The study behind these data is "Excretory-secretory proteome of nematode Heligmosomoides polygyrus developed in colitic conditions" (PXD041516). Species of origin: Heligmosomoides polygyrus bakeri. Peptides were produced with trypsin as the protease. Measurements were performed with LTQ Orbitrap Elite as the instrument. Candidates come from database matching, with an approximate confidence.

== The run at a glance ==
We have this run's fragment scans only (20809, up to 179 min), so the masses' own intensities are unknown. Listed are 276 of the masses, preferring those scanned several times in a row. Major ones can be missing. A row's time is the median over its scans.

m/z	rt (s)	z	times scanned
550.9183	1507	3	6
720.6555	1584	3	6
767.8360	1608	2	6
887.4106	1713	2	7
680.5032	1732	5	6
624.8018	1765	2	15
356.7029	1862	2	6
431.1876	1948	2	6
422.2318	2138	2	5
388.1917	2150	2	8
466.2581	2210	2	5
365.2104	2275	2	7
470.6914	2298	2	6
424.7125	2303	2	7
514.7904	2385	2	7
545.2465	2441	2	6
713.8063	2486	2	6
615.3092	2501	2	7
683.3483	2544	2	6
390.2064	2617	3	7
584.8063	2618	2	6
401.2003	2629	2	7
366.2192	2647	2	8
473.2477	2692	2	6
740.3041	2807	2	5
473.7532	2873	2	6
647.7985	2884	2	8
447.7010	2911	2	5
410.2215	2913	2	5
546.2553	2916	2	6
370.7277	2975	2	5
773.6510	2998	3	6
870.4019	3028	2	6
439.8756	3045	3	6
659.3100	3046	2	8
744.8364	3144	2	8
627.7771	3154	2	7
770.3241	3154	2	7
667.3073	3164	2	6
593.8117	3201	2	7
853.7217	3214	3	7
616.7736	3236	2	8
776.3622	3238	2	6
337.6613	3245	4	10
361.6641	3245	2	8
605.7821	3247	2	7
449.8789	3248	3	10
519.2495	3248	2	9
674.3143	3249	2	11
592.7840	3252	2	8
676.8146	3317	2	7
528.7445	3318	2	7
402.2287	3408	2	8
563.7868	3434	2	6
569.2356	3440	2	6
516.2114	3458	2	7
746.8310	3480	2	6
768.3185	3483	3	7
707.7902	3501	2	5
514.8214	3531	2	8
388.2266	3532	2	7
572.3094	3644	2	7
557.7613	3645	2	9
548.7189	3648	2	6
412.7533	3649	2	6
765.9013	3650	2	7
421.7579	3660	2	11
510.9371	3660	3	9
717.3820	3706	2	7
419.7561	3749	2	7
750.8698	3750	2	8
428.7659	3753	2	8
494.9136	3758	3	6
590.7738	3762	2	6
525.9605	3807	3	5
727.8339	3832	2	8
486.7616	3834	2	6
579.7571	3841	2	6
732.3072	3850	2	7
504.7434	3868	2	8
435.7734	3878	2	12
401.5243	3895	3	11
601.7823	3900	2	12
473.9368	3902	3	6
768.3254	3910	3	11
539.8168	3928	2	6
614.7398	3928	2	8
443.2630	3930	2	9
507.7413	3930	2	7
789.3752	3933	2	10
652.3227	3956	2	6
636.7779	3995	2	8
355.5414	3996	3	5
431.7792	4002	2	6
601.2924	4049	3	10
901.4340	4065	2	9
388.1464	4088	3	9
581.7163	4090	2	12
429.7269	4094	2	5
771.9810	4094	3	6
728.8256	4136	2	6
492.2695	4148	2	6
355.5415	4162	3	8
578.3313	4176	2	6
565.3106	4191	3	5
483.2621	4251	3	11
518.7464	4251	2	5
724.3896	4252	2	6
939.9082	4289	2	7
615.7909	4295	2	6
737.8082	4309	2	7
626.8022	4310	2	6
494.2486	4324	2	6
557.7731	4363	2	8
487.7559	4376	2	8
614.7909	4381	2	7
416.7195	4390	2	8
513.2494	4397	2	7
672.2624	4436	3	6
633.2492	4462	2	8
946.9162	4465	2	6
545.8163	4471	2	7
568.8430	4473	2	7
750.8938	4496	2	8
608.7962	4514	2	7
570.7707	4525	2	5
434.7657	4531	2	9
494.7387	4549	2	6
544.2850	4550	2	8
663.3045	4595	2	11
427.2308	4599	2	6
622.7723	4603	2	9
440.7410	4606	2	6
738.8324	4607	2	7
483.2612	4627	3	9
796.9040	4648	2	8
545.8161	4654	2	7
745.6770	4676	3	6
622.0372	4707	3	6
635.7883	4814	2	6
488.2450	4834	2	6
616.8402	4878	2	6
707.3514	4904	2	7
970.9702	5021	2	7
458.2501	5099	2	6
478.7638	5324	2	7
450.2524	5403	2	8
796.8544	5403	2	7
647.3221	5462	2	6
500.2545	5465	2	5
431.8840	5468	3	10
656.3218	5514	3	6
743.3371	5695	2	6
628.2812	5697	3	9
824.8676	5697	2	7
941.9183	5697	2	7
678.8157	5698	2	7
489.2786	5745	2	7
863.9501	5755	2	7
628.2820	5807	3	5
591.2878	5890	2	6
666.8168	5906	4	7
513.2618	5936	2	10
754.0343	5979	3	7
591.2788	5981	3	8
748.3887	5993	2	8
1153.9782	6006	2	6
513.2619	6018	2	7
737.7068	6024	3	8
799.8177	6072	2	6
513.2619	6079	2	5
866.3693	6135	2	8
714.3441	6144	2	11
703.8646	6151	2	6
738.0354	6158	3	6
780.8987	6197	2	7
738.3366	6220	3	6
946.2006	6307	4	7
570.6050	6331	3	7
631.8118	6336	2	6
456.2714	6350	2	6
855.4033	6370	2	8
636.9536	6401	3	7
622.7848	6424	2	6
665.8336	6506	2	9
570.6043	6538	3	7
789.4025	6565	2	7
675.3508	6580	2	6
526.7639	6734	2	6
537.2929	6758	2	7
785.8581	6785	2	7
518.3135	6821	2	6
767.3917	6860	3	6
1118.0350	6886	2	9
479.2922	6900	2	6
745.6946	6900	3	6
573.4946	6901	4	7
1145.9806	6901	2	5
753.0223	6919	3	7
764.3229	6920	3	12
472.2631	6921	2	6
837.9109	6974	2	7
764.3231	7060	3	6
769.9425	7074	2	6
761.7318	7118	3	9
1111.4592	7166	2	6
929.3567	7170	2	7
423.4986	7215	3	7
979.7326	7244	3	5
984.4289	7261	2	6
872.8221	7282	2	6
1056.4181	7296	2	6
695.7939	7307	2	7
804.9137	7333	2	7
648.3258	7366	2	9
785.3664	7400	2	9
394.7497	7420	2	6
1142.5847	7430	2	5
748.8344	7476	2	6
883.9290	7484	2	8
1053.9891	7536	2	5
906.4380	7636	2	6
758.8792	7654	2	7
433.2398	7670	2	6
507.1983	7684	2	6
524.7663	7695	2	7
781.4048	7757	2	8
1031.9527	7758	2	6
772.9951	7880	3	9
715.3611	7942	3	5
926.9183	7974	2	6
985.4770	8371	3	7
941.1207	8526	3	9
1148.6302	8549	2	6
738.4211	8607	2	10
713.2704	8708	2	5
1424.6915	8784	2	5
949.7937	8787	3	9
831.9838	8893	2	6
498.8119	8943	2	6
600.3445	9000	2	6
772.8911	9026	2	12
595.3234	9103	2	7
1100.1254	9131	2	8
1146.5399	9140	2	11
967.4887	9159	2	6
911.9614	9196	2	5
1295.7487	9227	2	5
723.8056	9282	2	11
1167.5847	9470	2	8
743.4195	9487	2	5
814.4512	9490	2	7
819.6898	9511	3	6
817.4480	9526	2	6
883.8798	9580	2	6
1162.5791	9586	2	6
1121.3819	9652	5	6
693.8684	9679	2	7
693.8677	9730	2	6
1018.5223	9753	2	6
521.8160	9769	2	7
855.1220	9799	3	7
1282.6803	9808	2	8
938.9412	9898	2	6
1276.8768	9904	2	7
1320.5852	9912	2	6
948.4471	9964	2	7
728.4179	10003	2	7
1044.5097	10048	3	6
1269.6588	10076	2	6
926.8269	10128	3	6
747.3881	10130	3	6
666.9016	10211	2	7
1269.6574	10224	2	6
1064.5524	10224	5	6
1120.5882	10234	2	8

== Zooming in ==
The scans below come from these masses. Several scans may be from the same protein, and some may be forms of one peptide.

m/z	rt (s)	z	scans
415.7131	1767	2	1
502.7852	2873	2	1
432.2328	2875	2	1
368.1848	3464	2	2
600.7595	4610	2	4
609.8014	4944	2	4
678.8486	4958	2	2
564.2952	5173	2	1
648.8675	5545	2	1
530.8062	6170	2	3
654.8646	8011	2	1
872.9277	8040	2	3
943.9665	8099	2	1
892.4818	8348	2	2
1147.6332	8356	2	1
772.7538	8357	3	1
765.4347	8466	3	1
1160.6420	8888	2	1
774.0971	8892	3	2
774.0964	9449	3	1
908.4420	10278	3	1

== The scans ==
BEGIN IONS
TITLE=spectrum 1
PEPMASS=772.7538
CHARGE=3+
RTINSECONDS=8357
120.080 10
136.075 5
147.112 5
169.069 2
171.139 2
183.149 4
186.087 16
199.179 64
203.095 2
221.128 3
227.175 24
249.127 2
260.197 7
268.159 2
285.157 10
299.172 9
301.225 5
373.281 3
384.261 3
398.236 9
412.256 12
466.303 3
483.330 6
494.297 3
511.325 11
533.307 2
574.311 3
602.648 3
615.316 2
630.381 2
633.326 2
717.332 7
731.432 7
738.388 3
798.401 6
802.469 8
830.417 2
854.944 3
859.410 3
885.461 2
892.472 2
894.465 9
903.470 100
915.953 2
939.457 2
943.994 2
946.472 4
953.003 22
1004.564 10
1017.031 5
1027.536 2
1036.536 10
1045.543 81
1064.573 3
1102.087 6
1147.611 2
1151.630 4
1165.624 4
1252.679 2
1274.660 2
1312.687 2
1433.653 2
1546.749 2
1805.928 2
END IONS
Leading candidate: unknown

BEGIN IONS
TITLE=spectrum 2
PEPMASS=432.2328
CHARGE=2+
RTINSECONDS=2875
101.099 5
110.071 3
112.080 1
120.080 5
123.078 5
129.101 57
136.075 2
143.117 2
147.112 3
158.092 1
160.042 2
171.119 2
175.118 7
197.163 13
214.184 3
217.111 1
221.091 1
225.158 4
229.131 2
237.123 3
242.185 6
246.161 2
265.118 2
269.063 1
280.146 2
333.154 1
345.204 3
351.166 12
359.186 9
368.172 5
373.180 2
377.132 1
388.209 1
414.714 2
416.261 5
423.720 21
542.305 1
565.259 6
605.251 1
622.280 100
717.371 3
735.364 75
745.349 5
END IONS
Leading candidate: KLGC[+45.9877]AVAR - 99%
Source protein: Venom allergen/ancylostoma secreted protein-like 1 isoform 3 (G4XWW5)
Peaks accounted for:
- y1-NH3, 158.092
- y1, 175.118
- b2-NH3, 225.158
- y2-NH3, 229.131
- b2, 242.185
- internal-GC[+45.9877]AV, 377.132
- y4, 416.261
- parent-NH3^2+, 423.720
- y5, 565.259
- y6-NH3, 605.251
- y6, 622.280
- y7, 735.364

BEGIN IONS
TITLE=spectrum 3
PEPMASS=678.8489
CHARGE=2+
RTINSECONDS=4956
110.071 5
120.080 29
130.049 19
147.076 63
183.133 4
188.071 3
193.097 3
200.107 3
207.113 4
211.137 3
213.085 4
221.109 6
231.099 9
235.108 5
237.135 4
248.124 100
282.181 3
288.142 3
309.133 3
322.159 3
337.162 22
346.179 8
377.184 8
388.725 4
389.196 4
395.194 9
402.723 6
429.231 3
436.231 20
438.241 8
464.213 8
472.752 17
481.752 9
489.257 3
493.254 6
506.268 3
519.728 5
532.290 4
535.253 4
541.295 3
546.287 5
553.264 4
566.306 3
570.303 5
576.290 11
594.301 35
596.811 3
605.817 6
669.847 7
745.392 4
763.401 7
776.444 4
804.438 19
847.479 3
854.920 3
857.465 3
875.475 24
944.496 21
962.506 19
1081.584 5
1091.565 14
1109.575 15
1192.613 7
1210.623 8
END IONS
Leading candidate: AQHVGTPIASFTQ - 99%
Source protein: Venom allergen/ancylostoma secreted protein-like 1 isoform 3 (G4XWW5)
Peaks accounted for:
- immonium H, 110.071
- immonium F, 120.080
- y1-NH3, 130.049
- y1, 147.076
- internal-SF-CO, 207.113
- y2-NH3, 231.099
- internal-SF, 235.108
- internal-HV, 237.135
- y2, 248.124
- internal-PIA, 282.181
- b3, 337.162
- b7^2+, 346.179
- y3-H2O, 377.184
- y3, 395.194
- b8^2+, 402.723
- b9-H2O^2+, 429.231
- b4, 436.231
- b9^2+, 438.241
- y4-H2O, 464.213
- b10-H2O^2+, 472.752
- b10^2+, 481.752
- b5, 493.254
- y5-H2O, 535.253
- b11-H2O^2+, 546.287
- y5, 553.264
- a6, 566.306
- y11-H2O^2+, 570.303
- b6-H2O, 576.290
- b6, 594.301
- b12-H2O^2+, 596.811
- b12^2+, 605.817
- parent-H2O^2+, 669.847
- y7-H2O, 745.392
- y7, 763.401
- a8, 776.444
- b8, 804.438
- a9, 847.479
- b9-H2O, 857.465
- b9, 875.475
- b10-H2O, 944.496
- b10, 962.506
- a11, 1081.584
- b11-H2O, 1091.565
- b11, 1109.575
- b12-H2O, 1192.613
- b12, 1210.623

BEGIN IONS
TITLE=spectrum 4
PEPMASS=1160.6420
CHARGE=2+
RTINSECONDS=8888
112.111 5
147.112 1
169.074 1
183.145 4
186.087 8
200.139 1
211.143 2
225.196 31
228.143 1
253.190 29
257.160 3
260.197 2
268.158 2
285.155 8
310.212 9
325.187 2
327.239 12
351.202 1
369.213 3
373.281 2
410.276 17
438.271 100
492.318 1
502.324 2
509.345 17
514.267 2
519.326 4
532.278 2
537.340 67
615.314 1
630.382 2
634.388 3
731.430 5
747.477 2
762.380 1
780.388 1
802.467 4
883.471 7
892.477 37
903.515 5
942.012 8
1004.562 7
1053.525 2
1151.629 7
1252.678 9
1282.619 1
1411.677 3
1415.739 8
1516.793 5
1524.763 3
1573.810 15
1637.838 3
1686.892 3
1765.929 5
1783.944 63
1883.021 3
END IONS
Leading candidate: [+26.0157]-LIGQVPIGTYTFTTATQEIIK - 85%
Source protein: Venom allergen/ancylostoma secreted protein-like 1 isoform 3 (G4XWW5)
Peaks accounted for:
- a1, 112.111
- y1, 147.112
- internal-GQ, 186.087
- internal-PI, 211.143
- a2, 225.196
- b2, 253.190
- y2, 260.197
- internal-GQV, 285.155
- b3, 310.212
- internal-QVP, 325.187
- internal-PIGT, 369.213
- y3, 373.281
- a4, 410.276
- b4, 438.271
- y4, 502.324
- a5, 509.345
- b5-H2O, 519.326
- internal-PIGTY, 532.278
- b5, 537.340
- y5, 630.382
- b6, 634.388
- y6, 731.430
- b7, 747.477
- y7, 802.467
- y16-H2O^2+, 883.471
- y16^2+, 892.477
- y8, 903.515
- y17^2+, 942.012
- y9, 1004.562
- y10, 1151.629
- y11, 1252.678
- y12, 1415.739
- y13, 1516.793
- y14, 1573.810
- y15, 1686.892
- y16-H2O, 1765.929
- y16, 1783.944
- y17, 1883.021

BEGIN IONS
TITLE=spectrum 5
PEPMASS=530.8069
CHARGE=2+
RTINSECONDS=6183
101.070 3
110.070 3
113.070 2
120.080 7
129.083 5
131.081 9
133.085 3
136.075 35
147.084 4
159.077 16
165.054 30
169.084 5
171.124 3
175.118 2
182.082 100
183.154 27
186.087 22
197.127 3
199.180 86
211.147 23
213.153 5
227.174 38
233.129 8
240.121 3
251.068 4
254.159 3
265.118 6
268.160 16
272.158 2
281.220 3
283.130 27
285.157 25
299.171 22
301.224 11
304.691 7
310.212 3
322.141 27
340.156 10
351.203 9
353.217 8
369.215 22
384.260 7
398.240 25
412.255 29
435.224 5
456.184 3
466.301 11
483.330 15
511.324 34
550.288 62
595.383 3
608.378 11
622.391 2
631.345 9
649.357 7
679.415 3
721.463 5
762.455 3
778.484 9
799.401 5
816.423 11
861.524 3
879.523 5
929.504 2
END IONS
Leading candidate: LIGQVPIGTY - 99%
Source protein: Venom allergen/ancylostoma secreted protein-like 1 isoform 3 (G4XWW5)
Peaks accounted for:
- immonium Q, 101.070
- internal-GT-CO, 131.081
- immonium Y, 136.075
- internal-GT, 159.077
- y1, 182.082
- internal-GQ, 186.087
- internal-VP, 197.127
- a2, 199.180
- b2, 227.174
- y2-H2O, 265.118
- y2, 283.130
- internal-GQV, 285.157
- internal-IGQ, 299.171
- internal-VPI, 310.212
- y3-H2O, 322.141
- y3, 340.156
- internal-PIGT, 369.215
- a4, 384.260
- internal-IGQV, 398.240
- b4, 412.255
- y4-H2O, 435.224
- a5, 483.330
- b5, 511.324
- y5, 550.288
- b6, 608.378
- y6-H2O, 631.345
- y6, 649.357
- b7, 721.463
- b8, 778.484
- y8-H2O, 816.423
- b9-H2O, 861.524
- b9, 879.523
- y9-H2O, 929.504

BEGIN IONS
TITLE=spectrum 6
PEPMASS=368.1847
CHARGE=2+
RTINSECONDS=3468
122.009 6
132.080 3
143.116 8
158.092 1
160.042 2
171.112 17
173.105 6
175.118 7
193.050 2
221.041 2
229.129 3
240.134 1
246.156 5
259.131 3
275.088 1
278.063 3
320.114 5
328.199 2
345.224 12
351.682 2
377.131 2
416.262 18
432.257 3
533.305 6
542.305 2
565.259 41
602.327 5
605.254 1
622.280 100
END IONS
Compared with scan 2, this peptide measures about 128.10 Da lighter. Shared peaks include scan 2's y1, y4, y5 and y6.
Leading candidate: LGC[+45.9877]AVAR - 99%
Source protein: Venom allergen/ancylostoma secreted protein-like 1 isoform 3 (G4XWW5)
Peaks accounted for:
- a2, 143.116
- y1-NH3, 158.092
- b2, 171.112
- y1, 175.118
- internal-C[+45.9877]A, 221.041
- y2-NH3, 229.129
- y2, 246.156
- internal-GC[+45.9877]A, 278.063
- y3-NH3, 328.199
- y3, 345.224
- internal-GC[+45.9877]AV, 377.131
- y4, 416.262
- y5, 565.259
- y6-NH3, 605.254
- y6, 622.280

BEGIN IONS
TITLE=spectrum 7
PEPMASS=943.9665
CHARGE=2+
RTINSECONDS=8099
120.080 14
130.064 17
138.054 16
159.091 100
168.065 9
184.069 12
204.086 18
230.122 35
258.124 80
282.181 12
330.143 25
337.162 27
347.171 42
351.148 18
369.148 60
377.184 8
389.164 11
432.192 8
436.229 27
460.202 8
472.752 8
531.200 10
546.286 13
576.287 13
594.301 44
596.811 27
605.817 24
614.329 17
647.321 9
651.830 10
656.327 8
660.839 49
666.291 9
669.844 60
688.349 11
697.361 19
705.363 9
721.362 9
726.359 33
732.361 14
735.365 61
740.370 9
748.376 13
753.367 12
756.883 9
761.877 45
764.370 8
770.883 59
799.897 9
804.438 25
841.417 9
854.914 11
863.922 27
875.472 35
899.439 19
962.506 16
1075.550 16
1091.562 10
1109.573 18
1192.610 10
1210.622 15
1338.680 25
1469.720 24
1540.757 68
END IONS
Against scan 3, this peptide measures about 530.24 Da heavier. Shared peaks include that scan's b4, b6, b8, b9, b10, b11, b12 and b12^2+.
Leading candidate: AQHVGTPIASFTQMAWAA - 99%
Source protein: Venom allergen/ancylostoma secreted protein-like 1 isoform 3 (G4XWW5)
Peaks accounted for:
- immonium F, 120.080
- immonium W, 159.091
- internal-AW, 258.124
- internal-PIA, 282.181
- b3, 337.162
- y3, 347.171
- internal-FTQ, 377.184
- internal-MAW, 389.164
- internal-TQMA, 432.192
- b4, 436.229
- internal-MAWA, 460.202
- b10-H2O^2+, 472.752
- b11-H2O^2+, 546.286
- b6-H2O, 576.287
- b6, 594.301
- b12-H2O^2+, 596.811
- b12^2+, 605.817
- b13-H2O^2+, 660.839
- b13^2+, 669.844
- b14-H2O^2+, 726.359
- b14^2+, 735.365
- b15-H2O^2+, 761.877
- b15^2+, 770.883
- b8, 804.438
- b16-H2O^2+, 854.914
- b16^2+, 863.922
- b9, 875.472
- b17^2+, 899.439
- b10, 962.506
- b11-H2O, 1091.562
- b11, 1109.573
- b12-H2O, 1192.610
- b12, 1210.622
- b13, 1338.680
- b14, 1469.720
- b15, 1540.757

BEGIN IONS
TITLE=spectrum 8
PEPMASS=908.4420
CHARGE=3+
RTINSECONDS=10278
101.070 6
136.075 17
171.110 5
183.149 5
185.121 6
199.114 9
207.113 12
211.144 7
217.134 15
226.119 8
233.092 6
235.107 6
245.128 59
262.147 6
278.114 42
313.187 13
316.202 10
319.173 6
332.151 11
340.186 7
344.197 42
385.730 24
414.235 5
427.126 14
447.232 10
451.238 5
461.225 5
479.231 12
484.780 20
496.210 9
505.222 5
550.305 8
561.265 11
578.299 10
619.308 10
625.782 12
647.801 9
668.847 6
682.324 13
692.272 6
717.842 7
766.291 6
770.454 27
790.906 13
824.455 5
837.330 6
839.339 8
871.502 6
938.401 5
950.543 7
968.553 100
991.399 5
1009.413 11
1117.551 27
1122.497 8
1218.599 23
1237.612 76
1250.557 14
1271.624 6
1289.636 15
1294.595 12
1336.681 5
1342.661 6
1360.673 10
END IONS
Leading candidate: YNC[+45.9877]PLEATAIQIAATC[+45.9877]PTPLIQSGR - 99%
Source protein: Venom allergen/ancylostoma secreted protein-like 1 isoform 3 (G4XWW5)
Peaks accounted for:
- immonium Q, 101.070
- immonium Y, 136.075
- internal-PL-CO, 183.149
- internal-PL, 211.144
- b2, 278.114
- internal-AIQ, 313.187
- y3, 319.173
- internal-PLE, 340.186
- y7^2+, 385.730
- internal-TAIQ, 414.235
- y4, 447.232
- y9^2+, 484.780
- b6, 766.291
- y7, 770.454
- b7, 837.330
- y8, 871.502
- y9-H2O, 950.543
- y9, 968.553
- b9-H2O, 991.399
- b9, 1009.413
- y10, 1117.551
- b10, 1122.497
- y11, 1218.599
- b11, 1250.557
- y12-H2O, 1271.624
- y12, 1289.636
- y13-H2O, 1342.661
- y13, 1360.673

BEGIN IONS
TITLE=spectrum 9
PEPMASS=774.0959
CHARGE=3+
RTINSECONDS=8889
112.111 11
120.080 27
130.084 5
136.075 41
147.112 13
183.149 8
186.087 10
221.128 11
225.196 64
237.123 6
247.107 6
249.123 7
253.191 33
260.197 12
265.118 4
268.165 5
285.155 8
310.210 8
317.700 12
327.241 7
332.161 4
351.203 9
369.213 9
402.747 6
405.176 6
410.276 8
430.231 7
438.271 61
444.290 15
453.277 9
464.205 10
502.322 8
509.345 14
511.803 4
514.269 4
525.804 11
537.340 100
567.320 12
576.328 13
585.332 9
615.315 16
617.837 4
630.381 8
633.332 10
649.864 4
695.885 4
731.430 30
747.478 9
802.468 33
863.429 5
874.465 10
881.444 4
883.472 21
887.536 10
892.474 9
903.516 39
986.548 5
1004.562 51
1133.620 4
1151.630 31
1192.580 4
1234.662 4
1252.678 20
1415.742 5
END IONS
The same neutral mass as scan 4, in a different charge state and at about the same time. Shared peaks include scan 4's y6, y7, y8, y9, y10, y11, y12 and y16^2+.
Leading candidate: [+26.0157]-LIGQVPIGTYTFTTATQEIIK - 85%
Source protein: Venom allergen/ancylostoma secreted protein-like 1 isoform 3 (G4XWW5)
Peaks accounted for:
- a1, 112.111
- immonium F, 120.080
- y1-NH3, 130.084
- immonium Y, 136.075
- y1, 147.112
- internal-GQ, 186.087
- internal-TF-CO, 221.128
- a2, 225.196
- internal-TY-CO, 237.123
- internal-TY-H2O, 247.107
- internal-TF, 249.123
- b2, 253.191
- y2, 260.197
- internal-TY, 265.118
- internal-PIG, 268.165
- internal-GQV, 285.155
- b3, 310.210
- internal-PIGT, 369.213
- a4, 410.276
- b4, 438.271
- y4, 502.322
- a5, 509.345
- b5, 537.340
- y11-H2O^2+, 617.837
- y5, 630.381
- y6, 731.430
- b7, 747.478
- y7, 802.468
- y16-H2O^2+, 883.472
- b9-H2O, 887.536
- y16^2+, 892.474
- y8, 903.516
- y9-H2O, 986.548
- y9, 1004.562
- y10-H2O, 1133.620
- y10, 1151.630
- y11-H2O, 1234.662
- y11, 1252.678
- y12, 1415.742

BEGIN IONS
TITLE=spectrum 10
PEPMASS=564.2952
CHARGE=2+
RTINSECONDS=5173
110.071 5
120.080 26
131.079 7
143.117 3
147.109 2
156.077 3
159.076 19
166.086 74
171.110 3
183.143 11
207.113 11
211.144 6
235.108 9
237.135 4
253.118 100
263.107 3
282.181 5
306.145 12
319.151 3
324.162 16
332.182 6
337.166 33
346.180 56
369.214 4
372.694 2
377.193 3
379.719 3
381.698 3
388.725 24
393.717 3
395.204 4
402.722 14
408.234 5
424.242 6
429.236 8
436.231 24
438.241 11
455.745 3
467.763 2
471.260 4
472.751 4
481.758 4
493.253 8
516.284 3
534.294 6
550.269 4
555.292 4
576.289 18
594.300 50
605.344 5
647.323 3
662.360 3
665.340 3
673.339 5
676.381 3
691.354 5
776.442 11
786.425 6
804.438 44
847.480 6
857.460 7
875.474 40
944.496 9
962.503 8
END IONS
Compared with scan 3, this peptide measures about 229.11 Da lighter. The peaks in common include that scan's b6, b7^2+, b8, b8^2+, b9, b9^2+, b10 and b10^2+. Moved by the same mass: scan 3's y3 to 166.086 (y1 here), y7 to 534.294 (y5 here).
Leading candidate: AQHVGTPIASF - 99%
Source protein: Venom allergen/ancylostoma secreted protein-like 1 isoform 3 (G4XWW5)
Peaks accounted for:
- immonium H, 110.071
- immonium F, 120.080
- internal-GT, 159.076
- y1, 166.086
- internal-PI, 211.144
- y2-H2O, 235.108
- internal-HV, 237.135
- y2, 253.118
- internal-PIA, 282.181
- y3-H2O, 306.145
- b3-H2O, 319.151
- b3, 337.166
- b7^2+, 346.180
- internal-GTPI, 369.214
- b8-H2O^2+, 393.717
- internal-HVGT, 395.204
- b8^2+, 402.722
- a4, 408.234
- b9-H2O^2+, 429.236
- b4, 436.231
- b9^2+, 438.241
- y9-H2O^2+, 455.745
- b10-H2O^2+, 472.751
- b10^2+, 481.758
- b5, 493.253
- y5-H2O, 516.284
- y5, 534.294
- parent-H2O^2+, 555.292
- b6-H2O, 576.289
- b6, 594.300
- b7-H2O, 673.339
- b7, 691.354
- a8, 776.442
- b8-H2O, 786.425
- b8, 804.438
- a9, 847.480
- b9-H2O, 857.460
- b9, 875.474
- b10-H2O, 944.496
- b10, 962.503

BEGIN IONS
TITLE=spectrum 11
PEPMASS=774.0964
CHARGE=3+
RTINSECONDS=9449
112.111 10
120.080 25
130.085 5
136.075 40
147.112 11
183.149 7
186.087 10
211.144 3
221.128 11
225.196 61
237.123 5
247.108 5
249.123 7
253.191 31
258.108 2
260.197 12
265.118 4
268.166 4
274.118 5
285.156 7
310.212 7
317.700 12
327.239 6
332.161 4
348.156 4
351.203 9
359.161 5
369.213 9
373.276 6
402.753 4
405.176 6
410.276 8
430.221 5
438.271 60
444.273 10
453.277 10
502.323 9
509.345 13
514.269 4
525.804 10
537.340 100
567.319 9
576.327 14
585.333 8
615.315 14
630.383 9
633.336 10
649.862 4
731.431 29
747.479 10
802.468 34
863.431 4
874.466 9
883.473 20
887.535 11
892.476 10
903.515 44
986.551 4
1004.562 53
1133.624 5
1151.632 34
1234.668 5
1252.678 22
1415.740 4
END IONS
The same precursor as scan 9, but 9 min later. Recurring here: scan 9's y6, y7, y8, y9, y10, y11, y12 and y16^2+.
Leading candidate: [+26.0157]-LIGQVPIGTYTFTTATQEIIK - 90%
Source protein: Venom allergen/ancylostoma secreted protein-like 1 isoform 3 (G4XWW5)
Peaks accounted for:
- a1, 112.111
- immonium F, 120.080
- y1-NH3, 130.085
- immonium Y, 136.075
- y1, 147.112
- internal-PI-CO, 183.149
- internal-GQ, 186.087
- internal-PI, 211.144
- internal-TF-CO, 221.128
- a2, 225.196
- internal-TY-CO, 237.123
- internal-TY-H2O, 247.108
- internal-TF, 249.123
- b2, 253.191
- internal-QE, 258.108
- y2, 260.197
- internal-TY, 265.118
- internal-PIG, 268.166
- internal-GQV, 285.156
- b3, 310.212
- internal-PIGT, 369.213
- a4, 410.276
- b4, 438.271
- y4, 502.323
- a5, 509.345
- b5, 537.340
- y10-H2O^2+, 567.319
- y5, 630.383
- y6, 731.431
- b7, 747.479
- y7, 802.468
- y16-H2O^2+, 883.473
- b9-H2O, 887.535
- y16^2+, 892.476
- y8, 903.515
- y9-H2O, 986.551
- y9, 1004.562
- y10-H2O, 1133.624
- y10, 1151.632
- y11-H2O, 1234.668
- y11, 1252.678
- y12, 1415.740

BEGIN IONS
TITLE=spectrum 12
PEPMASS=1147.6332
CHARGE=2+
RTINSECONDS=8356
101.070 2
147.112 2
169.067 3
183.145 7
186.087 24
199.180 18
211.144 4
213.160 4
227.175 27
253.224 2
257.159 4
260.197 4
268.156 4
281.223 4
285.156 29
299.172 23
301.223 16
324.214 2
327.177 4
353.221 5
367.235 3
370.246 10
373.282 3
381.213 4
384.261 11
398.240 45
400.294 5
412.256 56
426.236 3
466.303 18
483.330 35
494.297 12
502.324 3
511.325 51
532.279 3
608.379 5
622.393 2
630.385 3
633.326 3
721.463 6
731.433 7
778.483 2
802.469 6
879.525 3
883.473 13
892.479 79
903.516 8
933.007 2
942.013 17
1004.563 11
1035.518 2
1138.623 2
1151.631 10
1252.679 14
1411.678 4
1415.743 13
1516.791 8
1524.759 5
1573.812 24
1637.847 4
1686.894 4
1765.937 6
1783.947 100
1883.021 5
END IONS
Compared with scan 9, this peptide measures about 26.01 Da lighter. Recurring here: scan 9's y6, y7, y8, y9, y10, y11, y12 and y16^2+. Shifted by that mass: scan 9's b2 to 227.175, b4 to 412.256, b5 to 511.325, b7 to 721.463.
Leading candidate: LIGQVPIGTYTFTTATQEIIK - 99%
Source protein: Venom allergen/ancylostoma secreted protein-like 1 isoform 3 (G4XWW5)
Peaks accounted for:
- immonium Q, 101.070
- y1, 147.112
- internal-GQ, 186.087
- a2, 199.180
- internal-PI, 211.144
- b2, 227.175
- y2, 260.197
- internal-GQV, 285.156
- internal-IGQ, 299.172
- internal-VPIG, 367.235
- y3, 373.282
- a4, 384.261
- internal-IGQV, 398.240
- b4, 412.256
- a5, 483.330
- b5-NH3, 494.297
- y4, 502.324
- b5, 511.325
- internal-PIGTY, 532.279
- b6, 608.379
- y5, 630.385
- internal-PIGTYT, 633.326
- b7, 721.463
- y6, 731.433
- b8, 778.483
- y7, 802.469
- b9, 879.525
- y16-H2O^2+, 883.473
- y16^2+, 892.479
- y8, 903.516
- y17-H2O^2+, 933.007
- y17^2+, 942.013
- y9, 1004.563
- parent-H2O^2+, 1138.623
- y10, 1151.631
- y11, 1252.679
- y12, 1415.743
- y13, 1516.791
- y14, 1573.812
- y15, 1686.894
- y16-H2O, 1765.937
- y16, 1783.947
- y17, 1883.021

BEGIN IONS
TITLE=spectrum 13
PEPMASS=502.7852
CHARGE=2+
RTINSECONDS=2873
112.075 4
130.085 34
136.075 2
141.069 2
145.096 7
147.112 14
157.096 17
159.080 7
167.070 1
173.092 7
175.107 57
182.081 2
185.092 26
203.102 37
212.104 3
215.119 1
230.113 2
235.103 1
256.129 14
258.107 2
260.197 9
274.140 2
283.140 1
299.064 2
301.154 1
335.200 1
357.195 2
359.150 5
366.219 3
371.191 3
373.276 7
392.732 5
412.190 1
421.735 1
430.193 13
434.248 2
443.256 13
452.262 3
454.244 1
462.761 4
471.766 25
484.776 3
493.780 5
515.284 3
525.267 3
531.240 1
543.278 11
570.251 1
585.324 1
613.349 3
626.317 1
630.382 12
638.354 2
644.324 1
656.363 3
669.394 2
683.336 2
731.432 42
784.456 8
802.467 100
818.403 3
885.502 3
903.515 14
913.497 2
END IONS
Relative to scan 12, the neutral mass is about 1289.70 Da lighter. Recurring here: scan 12's y1, y2, y3, y5, y6, y7 and y8.
Leading candidate: TTATQEIIK - 99%
Source protein: Venom allergen/ancylostoma secreted protein-like 1 isoform 3 (G4XWW5)
Peaks accounted for:
- y1-NH3, 130.085
- internal-TA-CO, 145.096
- y1, 147.112
- internal-TA, 173.092
- a2, 175.107
- b2-H2O, 185.092
- b2, 203.102
- internal-TQ-H2O, 212.104
- internal-TQ, 230.113
- b3-H2O, 256.129
- internal-QE, 258.107
- y2, 260.197
- b3, 274.140
- y6^2+, 366.219
- internal-QEI, 371.191
- y3, 373.276
- y7-H2O^2+, 392.732
- internal-ATQE, 430.193
- y8-H2O^2+, 443.256
- y8^2+, 452.262
- parent-H2O^2+, 493.780
- y5, 630.382
- y6, 731.432
- y7-H2O, 784.456
- y7, 802.467
- y8-H2O, 885.502
- y8, 903.515

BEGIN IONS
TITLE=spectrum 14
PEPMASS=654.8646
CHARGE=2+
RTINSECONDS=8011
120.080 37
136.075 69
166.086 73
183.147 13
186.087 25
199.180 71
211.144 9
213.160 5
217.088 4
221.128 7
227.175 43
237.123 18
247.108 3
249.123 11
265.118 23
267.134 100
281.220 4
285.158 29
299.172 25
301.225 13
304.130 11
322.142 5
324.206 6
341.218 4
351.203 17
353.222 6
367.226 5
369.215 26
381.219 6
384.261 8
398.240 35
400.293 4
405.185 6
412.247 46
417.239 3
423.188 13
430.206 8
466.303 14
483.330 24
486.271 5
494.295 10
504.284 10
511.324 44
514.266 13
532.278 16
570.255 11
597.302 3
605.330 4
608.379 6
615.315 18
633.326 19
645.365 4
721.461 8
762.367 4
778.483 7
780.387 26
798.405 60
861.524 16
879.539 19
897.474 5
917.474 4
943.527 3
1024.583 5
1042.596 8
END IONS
Relative to scan 5, the neutral mass is about 248.12 Da heavier. Shared peaks include scan 5's b2, b5, b6, b7, b8 and b9. Moved by the same mass: that scan's y5 to 798.405 (y7 here), y6 to 897.474 (y8 here).
Leading candidate: LIGQVPIGTYTF - 99%
Source protein: Venom allergen/ancylostoma secreted protein-like 1 isoform 3 (G4XWW5)
Peaks accounted for:
- immonium F, 120.080
- immonium Y, 136.075
- y1, 166.086
- internal-GQ, 186.087
- a2, 199.180
- internal-PI, 211.144
- b2, 227.175
- internal-TY-CO, 237.123
- internal-TY-H2O, 247.108
- y2-H2O, 249.123
- internal-TY, 265.118
- y2, 267.134
- internal-GQV, 285.158
- internal-IGQ, 299.172
- internal-GTY-H2O, 304.130
- internal-GTY, 322.142
- internal-PIGT, 369.215
- internal-IGQV, 398.240
- internal-GTYT, 423.188
- a5, 483.330
- b5-NH3, 494.295
- b5, 511.324
- internal-PIGTY, 532.278
- y5-H2O, 570.255
- b6, 608.379
- internal-PIGTYT, 633.326
- b7, 721.461
- b8, 778.483
- y7-H2O, 780.387
- y7, 798.405
- b9-H2O, 861.524
- b9, 879.539
- y8, 897.474
- b10-H2O, 1024.583
- b10, 1042.596

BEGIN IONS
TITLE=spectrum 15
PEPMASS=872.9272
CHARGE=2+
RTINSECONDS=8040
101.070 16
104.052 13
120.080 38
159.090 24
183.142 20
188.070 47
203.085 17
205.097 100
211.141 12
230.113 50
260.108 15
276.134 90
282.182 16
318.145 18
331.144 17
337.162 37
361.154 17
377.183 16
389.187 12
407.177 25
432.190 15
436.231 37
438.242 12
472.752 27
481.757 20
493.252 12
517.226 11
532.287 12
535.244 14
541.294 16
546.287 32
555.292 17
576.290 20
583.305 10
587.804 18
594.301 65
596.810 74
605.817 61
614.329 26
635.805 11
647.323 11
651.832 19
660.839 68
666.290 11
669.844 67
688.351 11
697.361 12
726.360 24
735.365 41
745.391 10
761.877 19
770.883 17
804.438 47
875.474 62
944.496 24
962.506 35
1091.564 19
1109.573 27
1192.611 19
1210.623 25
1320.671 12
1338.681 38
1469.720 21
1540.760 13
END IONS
Against scan 7, this peptide measures about 142.08 Da lighter. Shared peaks include scan 7's b12, b12^2+, b13, b13^2+, b14, b14^2+, b15 and b15^2+. Moved by the same mass: scan 7's y3 to 205.097 (y1 here).
Leading candidate: AQHVGTPIASFTQMAW - 99%
Source protein: Venom allergen/ancylostoma secreted protein-like 1 isoform 3 (G4XWW5)
Peaks accounted for:
- immonium Q, 101.070
- immonium M, 104.052
- immonium F, 120.080
- immonium W, 159.090
- internal-MA, 203.085
- y1, 205.097
- internal-TQ, 230.113
- internal-QM, 260.108
- y2, 276.134
- internal-PIA, 282.182
- internal-QMA, 331.144
- b3, 337.162
- internal-TQM, 361.154
- internal-FTQ, 377.183
- y3, 407.177
- internal-TQMA, 432.190
- b4, 436.231
- b9^2+, 438.242
- b10-H2O^2+, 472.752
- b10^2+, 481.757
- b5, 493.252
- y4-H2O, 517.226
- b11-H2O^2+, 546.287
- b11^2+, 555.292
- b6-H2O, 576.290
- b6, 594.301
- b12-H2O^2+, 596.810
- b12^2+, 605.817
- b13-H2O^2+, 660.839
- b13^2+, 669.844
- b14-H2O^2+, 726.360
- b14^2+, 735.365
- b15-H2O^2+, 761.877
- b15^2+, 770.883
- b8, 804.438
- b9, 875.474
- b10-H2O, 944.496
- b10, 962.506
- b11-H2O, 1091.564
- b11, 1109.573
- b12-H2O, 1192.611
- b12, 1210.623
- b13-H2O, 1320.671
- b13, 1338.681
- b14, 1469.720
- b15, 1540.760

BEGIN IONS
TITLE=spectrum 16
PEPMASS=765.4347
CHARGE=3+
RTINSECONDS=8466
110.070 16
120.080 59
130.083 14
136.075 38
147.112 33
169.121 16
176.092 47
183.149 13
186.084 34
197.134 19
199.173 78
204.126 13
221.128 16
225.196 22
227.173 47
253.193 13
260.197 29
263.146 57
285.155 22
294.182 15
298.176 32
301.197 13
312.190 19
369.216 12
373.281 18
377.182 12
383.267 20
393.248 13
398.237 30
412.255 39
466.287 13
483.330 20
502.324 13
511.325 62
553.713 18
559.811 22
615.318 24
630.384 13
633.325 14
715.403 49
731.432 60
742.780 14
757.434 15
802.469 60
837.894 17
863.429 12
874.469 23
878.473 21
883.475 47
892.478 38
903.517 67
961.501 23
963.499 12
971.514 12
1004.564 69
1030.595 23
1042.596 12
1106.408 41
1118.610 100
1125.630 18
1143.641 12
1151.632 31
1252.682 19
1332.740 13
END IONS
The same neutral mass as scan 12, in a different charge state, but 2 min later. Recurring here: that scan's y5, y6, y7, y8, y9, y10, y11 and y16^2+.
Leading candidate: LIGQVPIGTYTFTTATQEIIK - 90%
Source protein: Venom allergen/ancylostoma secreted protein-like 1 isoform 3 (G4XWW5)
Peaks accounted for:
- immonium F, 120.080
- immonium Y, 136.075
- y1, 147.112
- b2, 227.173
- y2, 260.197
- internal-GQV, 285.155
- internal-PIGT, 369.216
- y3, 373.281
- b4, 412.255
- a5, 483.330
- y4, 502.324
- b5, 511.325
- y5, 630.384
- internal-PIGTYT, 633.325
- y6, 731.432
- y7, 802.469
- y16-H2O^2+, 883.475
- y16^2+, 892.478
- y8, 903.517
- y9, 1004.564
- b10, 1042.596
- b11-H2O, 1125.630
- b11, 1143.641
- y10, 1151.632
- y11, 1252.682

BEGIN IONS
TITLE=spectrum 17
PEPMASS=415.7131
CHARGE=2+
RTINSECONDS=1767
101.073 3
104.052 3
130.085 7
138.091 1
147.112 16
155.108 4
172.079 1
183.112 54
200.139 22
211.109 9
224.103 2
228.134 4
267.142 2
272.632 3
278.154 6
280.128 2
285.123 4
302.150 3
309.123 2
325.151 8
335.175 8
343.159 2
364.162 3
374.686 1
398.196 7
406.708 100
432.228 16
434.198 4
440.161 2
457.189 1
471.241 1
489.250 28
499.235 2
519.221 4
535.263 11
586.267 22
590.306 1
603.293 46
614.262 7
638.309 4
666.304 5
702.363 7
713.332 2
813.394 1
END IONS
Leading candidate: QVNGPGMK - 99%
Source protein: Venom allergen/ancylostoma secreted protein-like 1 isoform 3 (G4XWW5)
Peaks accounted for:
- immonium M, 104.052
- y1-NH3, 130.085
- y1, 147.112
- a2, 200.139
- b2-NH3, 211.109
- b2, 228.134
- y2, 278.154
- y6^2+, 302.150
- b3-NH3, 325.151
- y3, 335.175
- parent-H2O^2+, 406.708
- y4, 432.228
- y5, 489.250
- b6-H2O, 535.263
- y6-NH3, 586.267
- y6, 603.293
- b7-H2O, 666.304
- y7, 702.363

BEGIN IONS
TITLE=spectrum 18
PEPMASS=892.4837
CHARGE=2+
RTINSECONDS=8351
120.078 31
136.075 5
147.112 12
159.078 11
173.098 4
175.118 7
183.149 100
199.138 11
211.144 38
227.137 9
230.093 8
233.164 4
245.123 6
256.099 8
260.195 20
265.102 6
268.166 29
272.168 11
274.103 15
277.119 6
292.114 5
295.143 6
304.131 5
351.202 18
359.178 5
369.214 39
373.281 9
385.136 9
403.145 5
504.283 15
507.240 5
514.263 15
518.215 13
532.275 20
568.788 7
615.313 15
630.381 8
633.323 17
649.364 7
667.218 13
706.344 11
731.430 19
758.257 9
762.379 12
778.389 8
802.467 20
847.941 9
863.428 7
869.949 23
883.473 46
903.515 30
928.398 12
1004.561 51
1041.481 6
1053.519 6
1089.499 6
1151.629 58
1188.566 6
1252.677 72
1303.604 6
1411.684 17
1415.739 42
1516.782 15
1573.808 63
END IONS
Against scan 12, the neutral mass is about 510.30 Da lighter. The peaks in common include that scan's y7, y8, y9, y10, y11, y12, y13 and y14.
Leading candidate: PIGTYTFTTATQEIIK - 90%
Source protein: Venom allergen/ancylostoma secreted protein-like 1 isoform 3 (G4XWW5)
Peaks accounted for:
- immonium Y, 136.075
- y1, 147.112
- internal-GT, 159.078
- a2, 183.149
- b2, 211.144
- y2, 260.195
- b3, 268.166
- b4-H2O, 351.202
- b4, 369.214
- y3, 373.281
- a5, 504.283
- b5-H2O, 514.263
- b5, 532.275
- b6-H2O, 615.313
- y5, 630.381
- b6, 633.323
- y6, 731.430
- b7-H2O, 762.379
- y7, 802.467
- b8-H2O, 863.428
- parent-H2O^2+, 883.473
- y8, 903.515
- y9, 1004.561
- b10, 1053.519
- y10, 1151.629
- y11, 1252.677
- b13, 1411.684
- y12, 1415.739
- y13, 1516.782
- y14, 1573.808

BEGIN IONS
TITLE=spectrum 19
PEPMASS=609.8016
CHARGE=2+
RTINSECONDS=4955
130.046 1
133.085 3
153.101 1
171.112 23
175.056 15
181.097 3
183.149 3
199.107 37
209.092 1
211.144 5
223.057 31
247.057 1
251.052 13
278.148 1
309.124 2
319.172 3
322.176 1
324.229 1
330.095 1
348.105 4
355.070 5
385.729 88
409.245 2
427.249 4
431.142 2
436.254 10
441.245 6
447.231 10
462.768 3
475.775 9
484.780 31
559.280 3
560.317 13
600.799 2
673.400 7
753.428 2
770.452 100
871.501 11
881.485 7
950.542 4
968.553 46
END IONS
Relative to scan 8, the neutral mass is about 1504.72 Da lighter. Shared peaks include scan 8's y3, y4, y7, y7^2+, y8, y9 and y9^2+.
Leading candidate: TC[+45.9877]PTPLIQSGR - 99%
Source protein: Venom allergen/ancylostoma secreted protein-like 1 isoform 3 (G4XWW5)
Peaks accounted for:
- internal-PT-CO, 171.112
- internal-PT-H2O, 181.097
- internal-PL-CO, 183.149
- internal-PT, 199.107
- internal-PL, 211.144
- a2, 223.057
- internal-C[+45.9877]P, 247.057
- b2, 251.052
- y3, 319.172
- internal-PLI, 324.229
- b3-H2O, 330.095
- b3, 348.105
- y7^2+, 385.729
- internal-PTPL, 409.245
- y8-H2O^2+, 427.249
- b4-H2O, 431.142
- y8^2+, 436.254
- y4, 447.231
- y9-H2O^2+, 475.775
- y9^2+, 484.780
- y10^2+, 559.280
- y5, 560.317
- parent-H2O^2+, 600.799
- y6, 673.400
- y7-NH3, 753.428
- y7, 770.452
- y8, 871.501
- y9-H2O, 950.542
- y9, 968.553

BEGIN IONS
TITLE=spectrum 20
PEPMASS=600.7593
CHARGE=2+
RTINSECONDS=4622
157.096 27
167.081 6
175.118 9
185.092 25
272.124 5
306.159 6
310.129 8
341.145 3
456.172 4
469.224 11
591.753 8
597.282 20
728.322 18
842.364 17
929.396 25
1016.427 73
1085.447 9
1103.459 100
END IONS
Leading candidate: PSSSNMQYMR - 99%
Source protein: Venom allergen/ancylostoma secreted protein-like 1 isoform 3 (G4XWW5)
Peaks accounted for:
- a2, 157.096
- b2-H2O, 167.081
- y1, 175.118
- b2, 185.092
- b3, 272.124
- y2, 306.159
- b4-H2O, 341.145
- b5-NH3, 456.172
- y3, 469.224
- parent-H2O^2+, 591.753
- y4, 597.282
- y5, 728.322
- y6, 842.364
- y7, 929.396
- y8, 1016.427
- y9-H2O, 1085.447
- y9, 1103.459

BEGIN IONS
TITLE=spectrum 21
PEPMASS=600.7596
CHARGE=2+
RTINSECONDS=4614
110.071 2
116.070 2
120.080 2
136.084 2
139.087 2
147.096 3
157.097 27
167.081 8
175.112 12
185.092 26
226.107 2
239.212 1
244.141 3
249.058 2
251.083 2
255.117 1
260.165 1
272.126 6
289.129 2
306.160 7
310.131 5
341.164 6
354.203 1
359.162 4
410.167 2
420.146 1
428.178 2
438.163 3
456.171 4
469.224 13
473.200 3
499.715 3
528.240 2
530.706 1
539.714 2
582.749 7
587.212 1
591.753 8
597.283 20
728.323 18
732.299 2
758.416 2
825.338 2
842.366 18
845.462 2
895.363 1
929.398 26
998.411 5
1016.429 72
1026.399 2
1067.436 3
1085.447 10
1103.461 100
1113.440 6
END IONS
Same precursor as scan 20 and at about the same time. Shared peaks include scan 20's y2, y3, y4, y5, y6, y7, y8 and y9.
Leading candidate: PSSSNMQYMR - 99%
Source protein: Venom allergen/ancylostoma secreted protein-like 1 isoform 3 (G4XWW5)
Peaks accounted for:
- a2, 157.097
- b2-H2O, 167.081
- b2, 185.092
- b3, 272.126
- y2, 306.160
- b5-NH3, 456.171
- y3, 469.224
- b5, 473.200
- y8-H2O^2+, 499.715
- b6-NH3, 587.212
- parent-H2O^2+, 591.753
- y4, 597.283
- y5, 728.323
- b7, 732.299
- y6-NH3, 825.338
- y6, 842.366
- b8, 895.363
- y7, 929.398
- y8-H2O, 998.411
- y8, 1016.429
- b9, 1026.399
- y9-H2O, 1085.447
- y9, 1103.461

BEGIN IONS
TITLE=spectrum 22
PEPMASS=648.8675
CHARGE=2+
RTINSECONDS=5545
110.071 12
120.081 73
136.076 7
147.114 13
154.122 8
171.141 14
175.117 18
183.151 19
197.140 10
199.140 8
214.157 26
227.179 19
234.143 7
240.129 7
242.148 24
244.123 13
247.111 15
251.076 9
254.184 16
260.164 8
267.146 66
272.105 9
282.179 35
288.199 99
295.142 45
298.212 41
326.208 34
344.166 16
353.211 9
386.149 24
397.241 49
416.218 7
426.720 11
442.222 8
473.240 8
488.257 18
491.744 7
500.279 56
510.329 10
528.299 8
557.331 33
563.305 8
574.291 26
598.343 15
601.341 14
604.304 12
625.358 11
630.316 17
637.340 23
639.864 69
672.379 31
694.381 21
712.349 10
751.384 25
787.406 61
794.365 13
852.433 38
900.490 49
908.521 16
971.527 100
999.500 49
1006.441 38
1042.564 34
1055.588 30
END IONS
Leading candidate: QLFTLHPELAK - 90%
Source protein: GLOBIN domain-containing protein (HPBE_LOCUS14405, A0A183G022)
Peaks accounted for:
- immonium H, 110.071
- immonium F, 120.081
- y1, 147.114
- a2, 214.157
- b2, 242.148
- b4-NH3, 473.240
- y9^2+, 528.299
- y5, 557.331
- parent-H2O^2+, 639.864
- y6, 694.381
- y8, 908.521
- y9, 1055.588

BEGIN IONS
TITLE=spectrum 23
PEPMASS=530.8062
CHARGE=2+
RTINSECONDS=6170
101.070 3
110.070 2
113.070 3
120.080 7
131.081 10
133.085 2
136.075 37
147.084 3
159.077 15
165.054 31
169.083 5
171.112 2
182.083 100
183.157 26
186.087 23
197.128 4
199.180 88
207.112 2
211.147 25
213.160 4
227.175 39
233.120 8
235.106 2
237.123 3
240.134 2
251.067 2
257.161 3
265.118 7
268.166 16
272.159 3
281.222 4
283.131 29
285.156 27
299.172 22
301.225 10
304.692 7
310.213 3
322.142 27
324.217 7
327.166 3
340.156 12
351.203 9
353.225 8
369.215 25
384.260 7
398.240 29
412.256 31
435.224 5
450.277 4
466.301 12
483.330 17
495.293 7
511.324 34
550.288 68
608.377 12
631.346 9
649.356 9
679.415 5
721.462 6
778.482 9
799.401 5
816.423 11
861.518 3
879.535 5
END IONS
The same precursor as scan 5 and at about the same time. The peaks in common include that scan's b6, b7, b8, b9, y1, y2, y5 and y6.
Leading candidate: LIGQVPIGTY - 99%
Source protein: Venom allergen/ancylostoma secreted protein-like 1 isoform 3 (G4XWW5)
Peaks accounted for:
- immonium Q, 101.070
- internal-GT-CO, 131.081
- immonium Y, 136.075
- internal-GT, 159.077
- internal-IG, 171.112
- y1, 182.083
- internal-GQ, 186.087
- internal-VP, 197.128
- a2, 199.180
- b2, 227.175
- y2-H2O, 265.118
- internal-PIG, 268.166
- internal-IGT, 272.159
- y2, 283.131
- internal-GQV, 285.156
- internal-IGQ, 299.172
- internal-VPI, 310.213
- y3-H2O, 322.142
- internal-PIGT, 369.215
- a4, 384.260
- internal-IGQV, 398.240
- b4, 412.256
- y4-H2O, 435.224
- a5, 483.330
- b5, 511.324
- y5, 550.288
- b6, 608.377
- y6-H2O, 631.346
- y6, 649.356
- b7, 721.462
- b8, 778.482
- y8-H2O, 816.423
- b9-H2O, 861.518
- b9, 879.535

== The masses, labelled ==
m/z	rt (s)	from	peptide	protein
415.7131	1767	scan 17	QVNGPGMK	Venom allergen/ancylostoma secreted protein-like 1 isoform 3 (G4XWW5)
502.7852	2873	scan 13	TTATQEIIK	Venom allergen/ancylostoma secreted protein-like 1 isoform 3 (G4XWW5)
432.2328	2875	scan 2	KLGC[+45.9877]AVAR	Venom allergen/ancylostoma secreted protein-like 1 isoform 3 (G4XWW5)
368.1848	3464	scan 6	LGC[+45.9877]AVAR	Venom allergen/ancylostoma secreted protein-like 1 isoform 3 (G4XWW5)
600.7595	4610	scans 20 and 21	PSSSNMQYMR	Venom allergen/ancylostoma secreted protein-like 1 isoform 3 (G4XWW5)
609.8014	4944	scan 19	TC[+45.9877]PTPLIQSGR	Venom allergen/ancylostoma secreted protein-like 1 isoform 3 (G4XWW5)
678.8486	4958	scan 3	AQHVGTPIASFTQ	Venom allergen/ancylostoma secreted protein-like 1 isoform 3 (G4XWW5)
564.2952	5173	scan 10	AQHVGTPIASF	Venom allergen/ancylostoma secreted protein-like 1 isoform 3 (G4XWW5)
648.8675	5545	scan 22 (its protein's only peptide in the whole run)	QLFTLHPELAK	GLOBIN domain-containing protein (A0A183G022) (rests on one peptide)
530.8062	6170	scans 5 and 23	LIGQVPIGTY	Venom allergen/ancylostoma secreted protein-like 1 isoform 3 (G4XWW5)
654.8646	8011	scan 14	LIGQVPIGTYTF	Venom allergen/ancylostoma secreted protein-like 1 isoform 3 (G4XWW5)
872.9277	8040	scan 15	AQHVGTPIASFTQMAW	Venom allergen/ancylostoma secreted protein-like 1 isoform 3 (G4XWW5)
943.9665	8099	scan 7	AQHVGTPIASFTQMAWAA	Venom allergen/ancylostoma secreted protein-like 1 isoform 3 (G4XWW5)
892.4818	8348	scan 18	PIGTYTFTTATQEIIK	Venom allergen/ancylostoma secreted protein-like 1 isoform 3 (G4XWW5)
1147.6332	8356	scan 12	LIGQVPIGTYTFTTATQEIIK	Venom allergen/ancylostoma secreted protein-like 1 isoform 3 (G4XWW5)
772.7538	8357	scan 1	unknown	-
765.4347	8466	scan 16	LIGQVPIGTYTFTTATQEIIK	Venom allergen/ancylostoma secreted protein-like 1 isoform 3 (G4XWW5)
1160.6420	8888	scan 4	[+26.0157]-LIGQVPIGTYTFTTATQEIIK	Venom allergen/ancylostoma secreted protein-like 1 isoform 3 (G4XWW5)
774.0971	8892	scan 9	[+26.0157]-LIGQVPIGTYTFTTATQEIIK	Venom allergen/ancylostoma secreted protein-like 1 isoform 3 (G4XWW5)
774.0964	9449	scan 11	[+26.0157]-LIGQVPIGTYTFTTATQEIIK	Venom allergen/ancylostoma secreted protein-like 1 isoform 3 (G4XWW5)
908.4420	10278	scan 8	YNC[+45.9877]PLEATAIQIAATC[+45.9877]PTPLIQSGR	Venom allergen/ancylostoma secreted protein-like 1 isoform 3 (G4XWW5)

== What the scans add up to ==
- Scans 2, 3, 4, 5, 6, 7, 8, 9, 10, 11, 12, 13, 14, 15, 16, 17, 18, 19, 20, 21 and 23: 15 peptides of Venom allergen/ancylostoma secreted protein-like 1 isoform 3 (G4XWW5). These scans cover residues 309-364, 372-379, 384-401 and 404-411 of its 459 residues.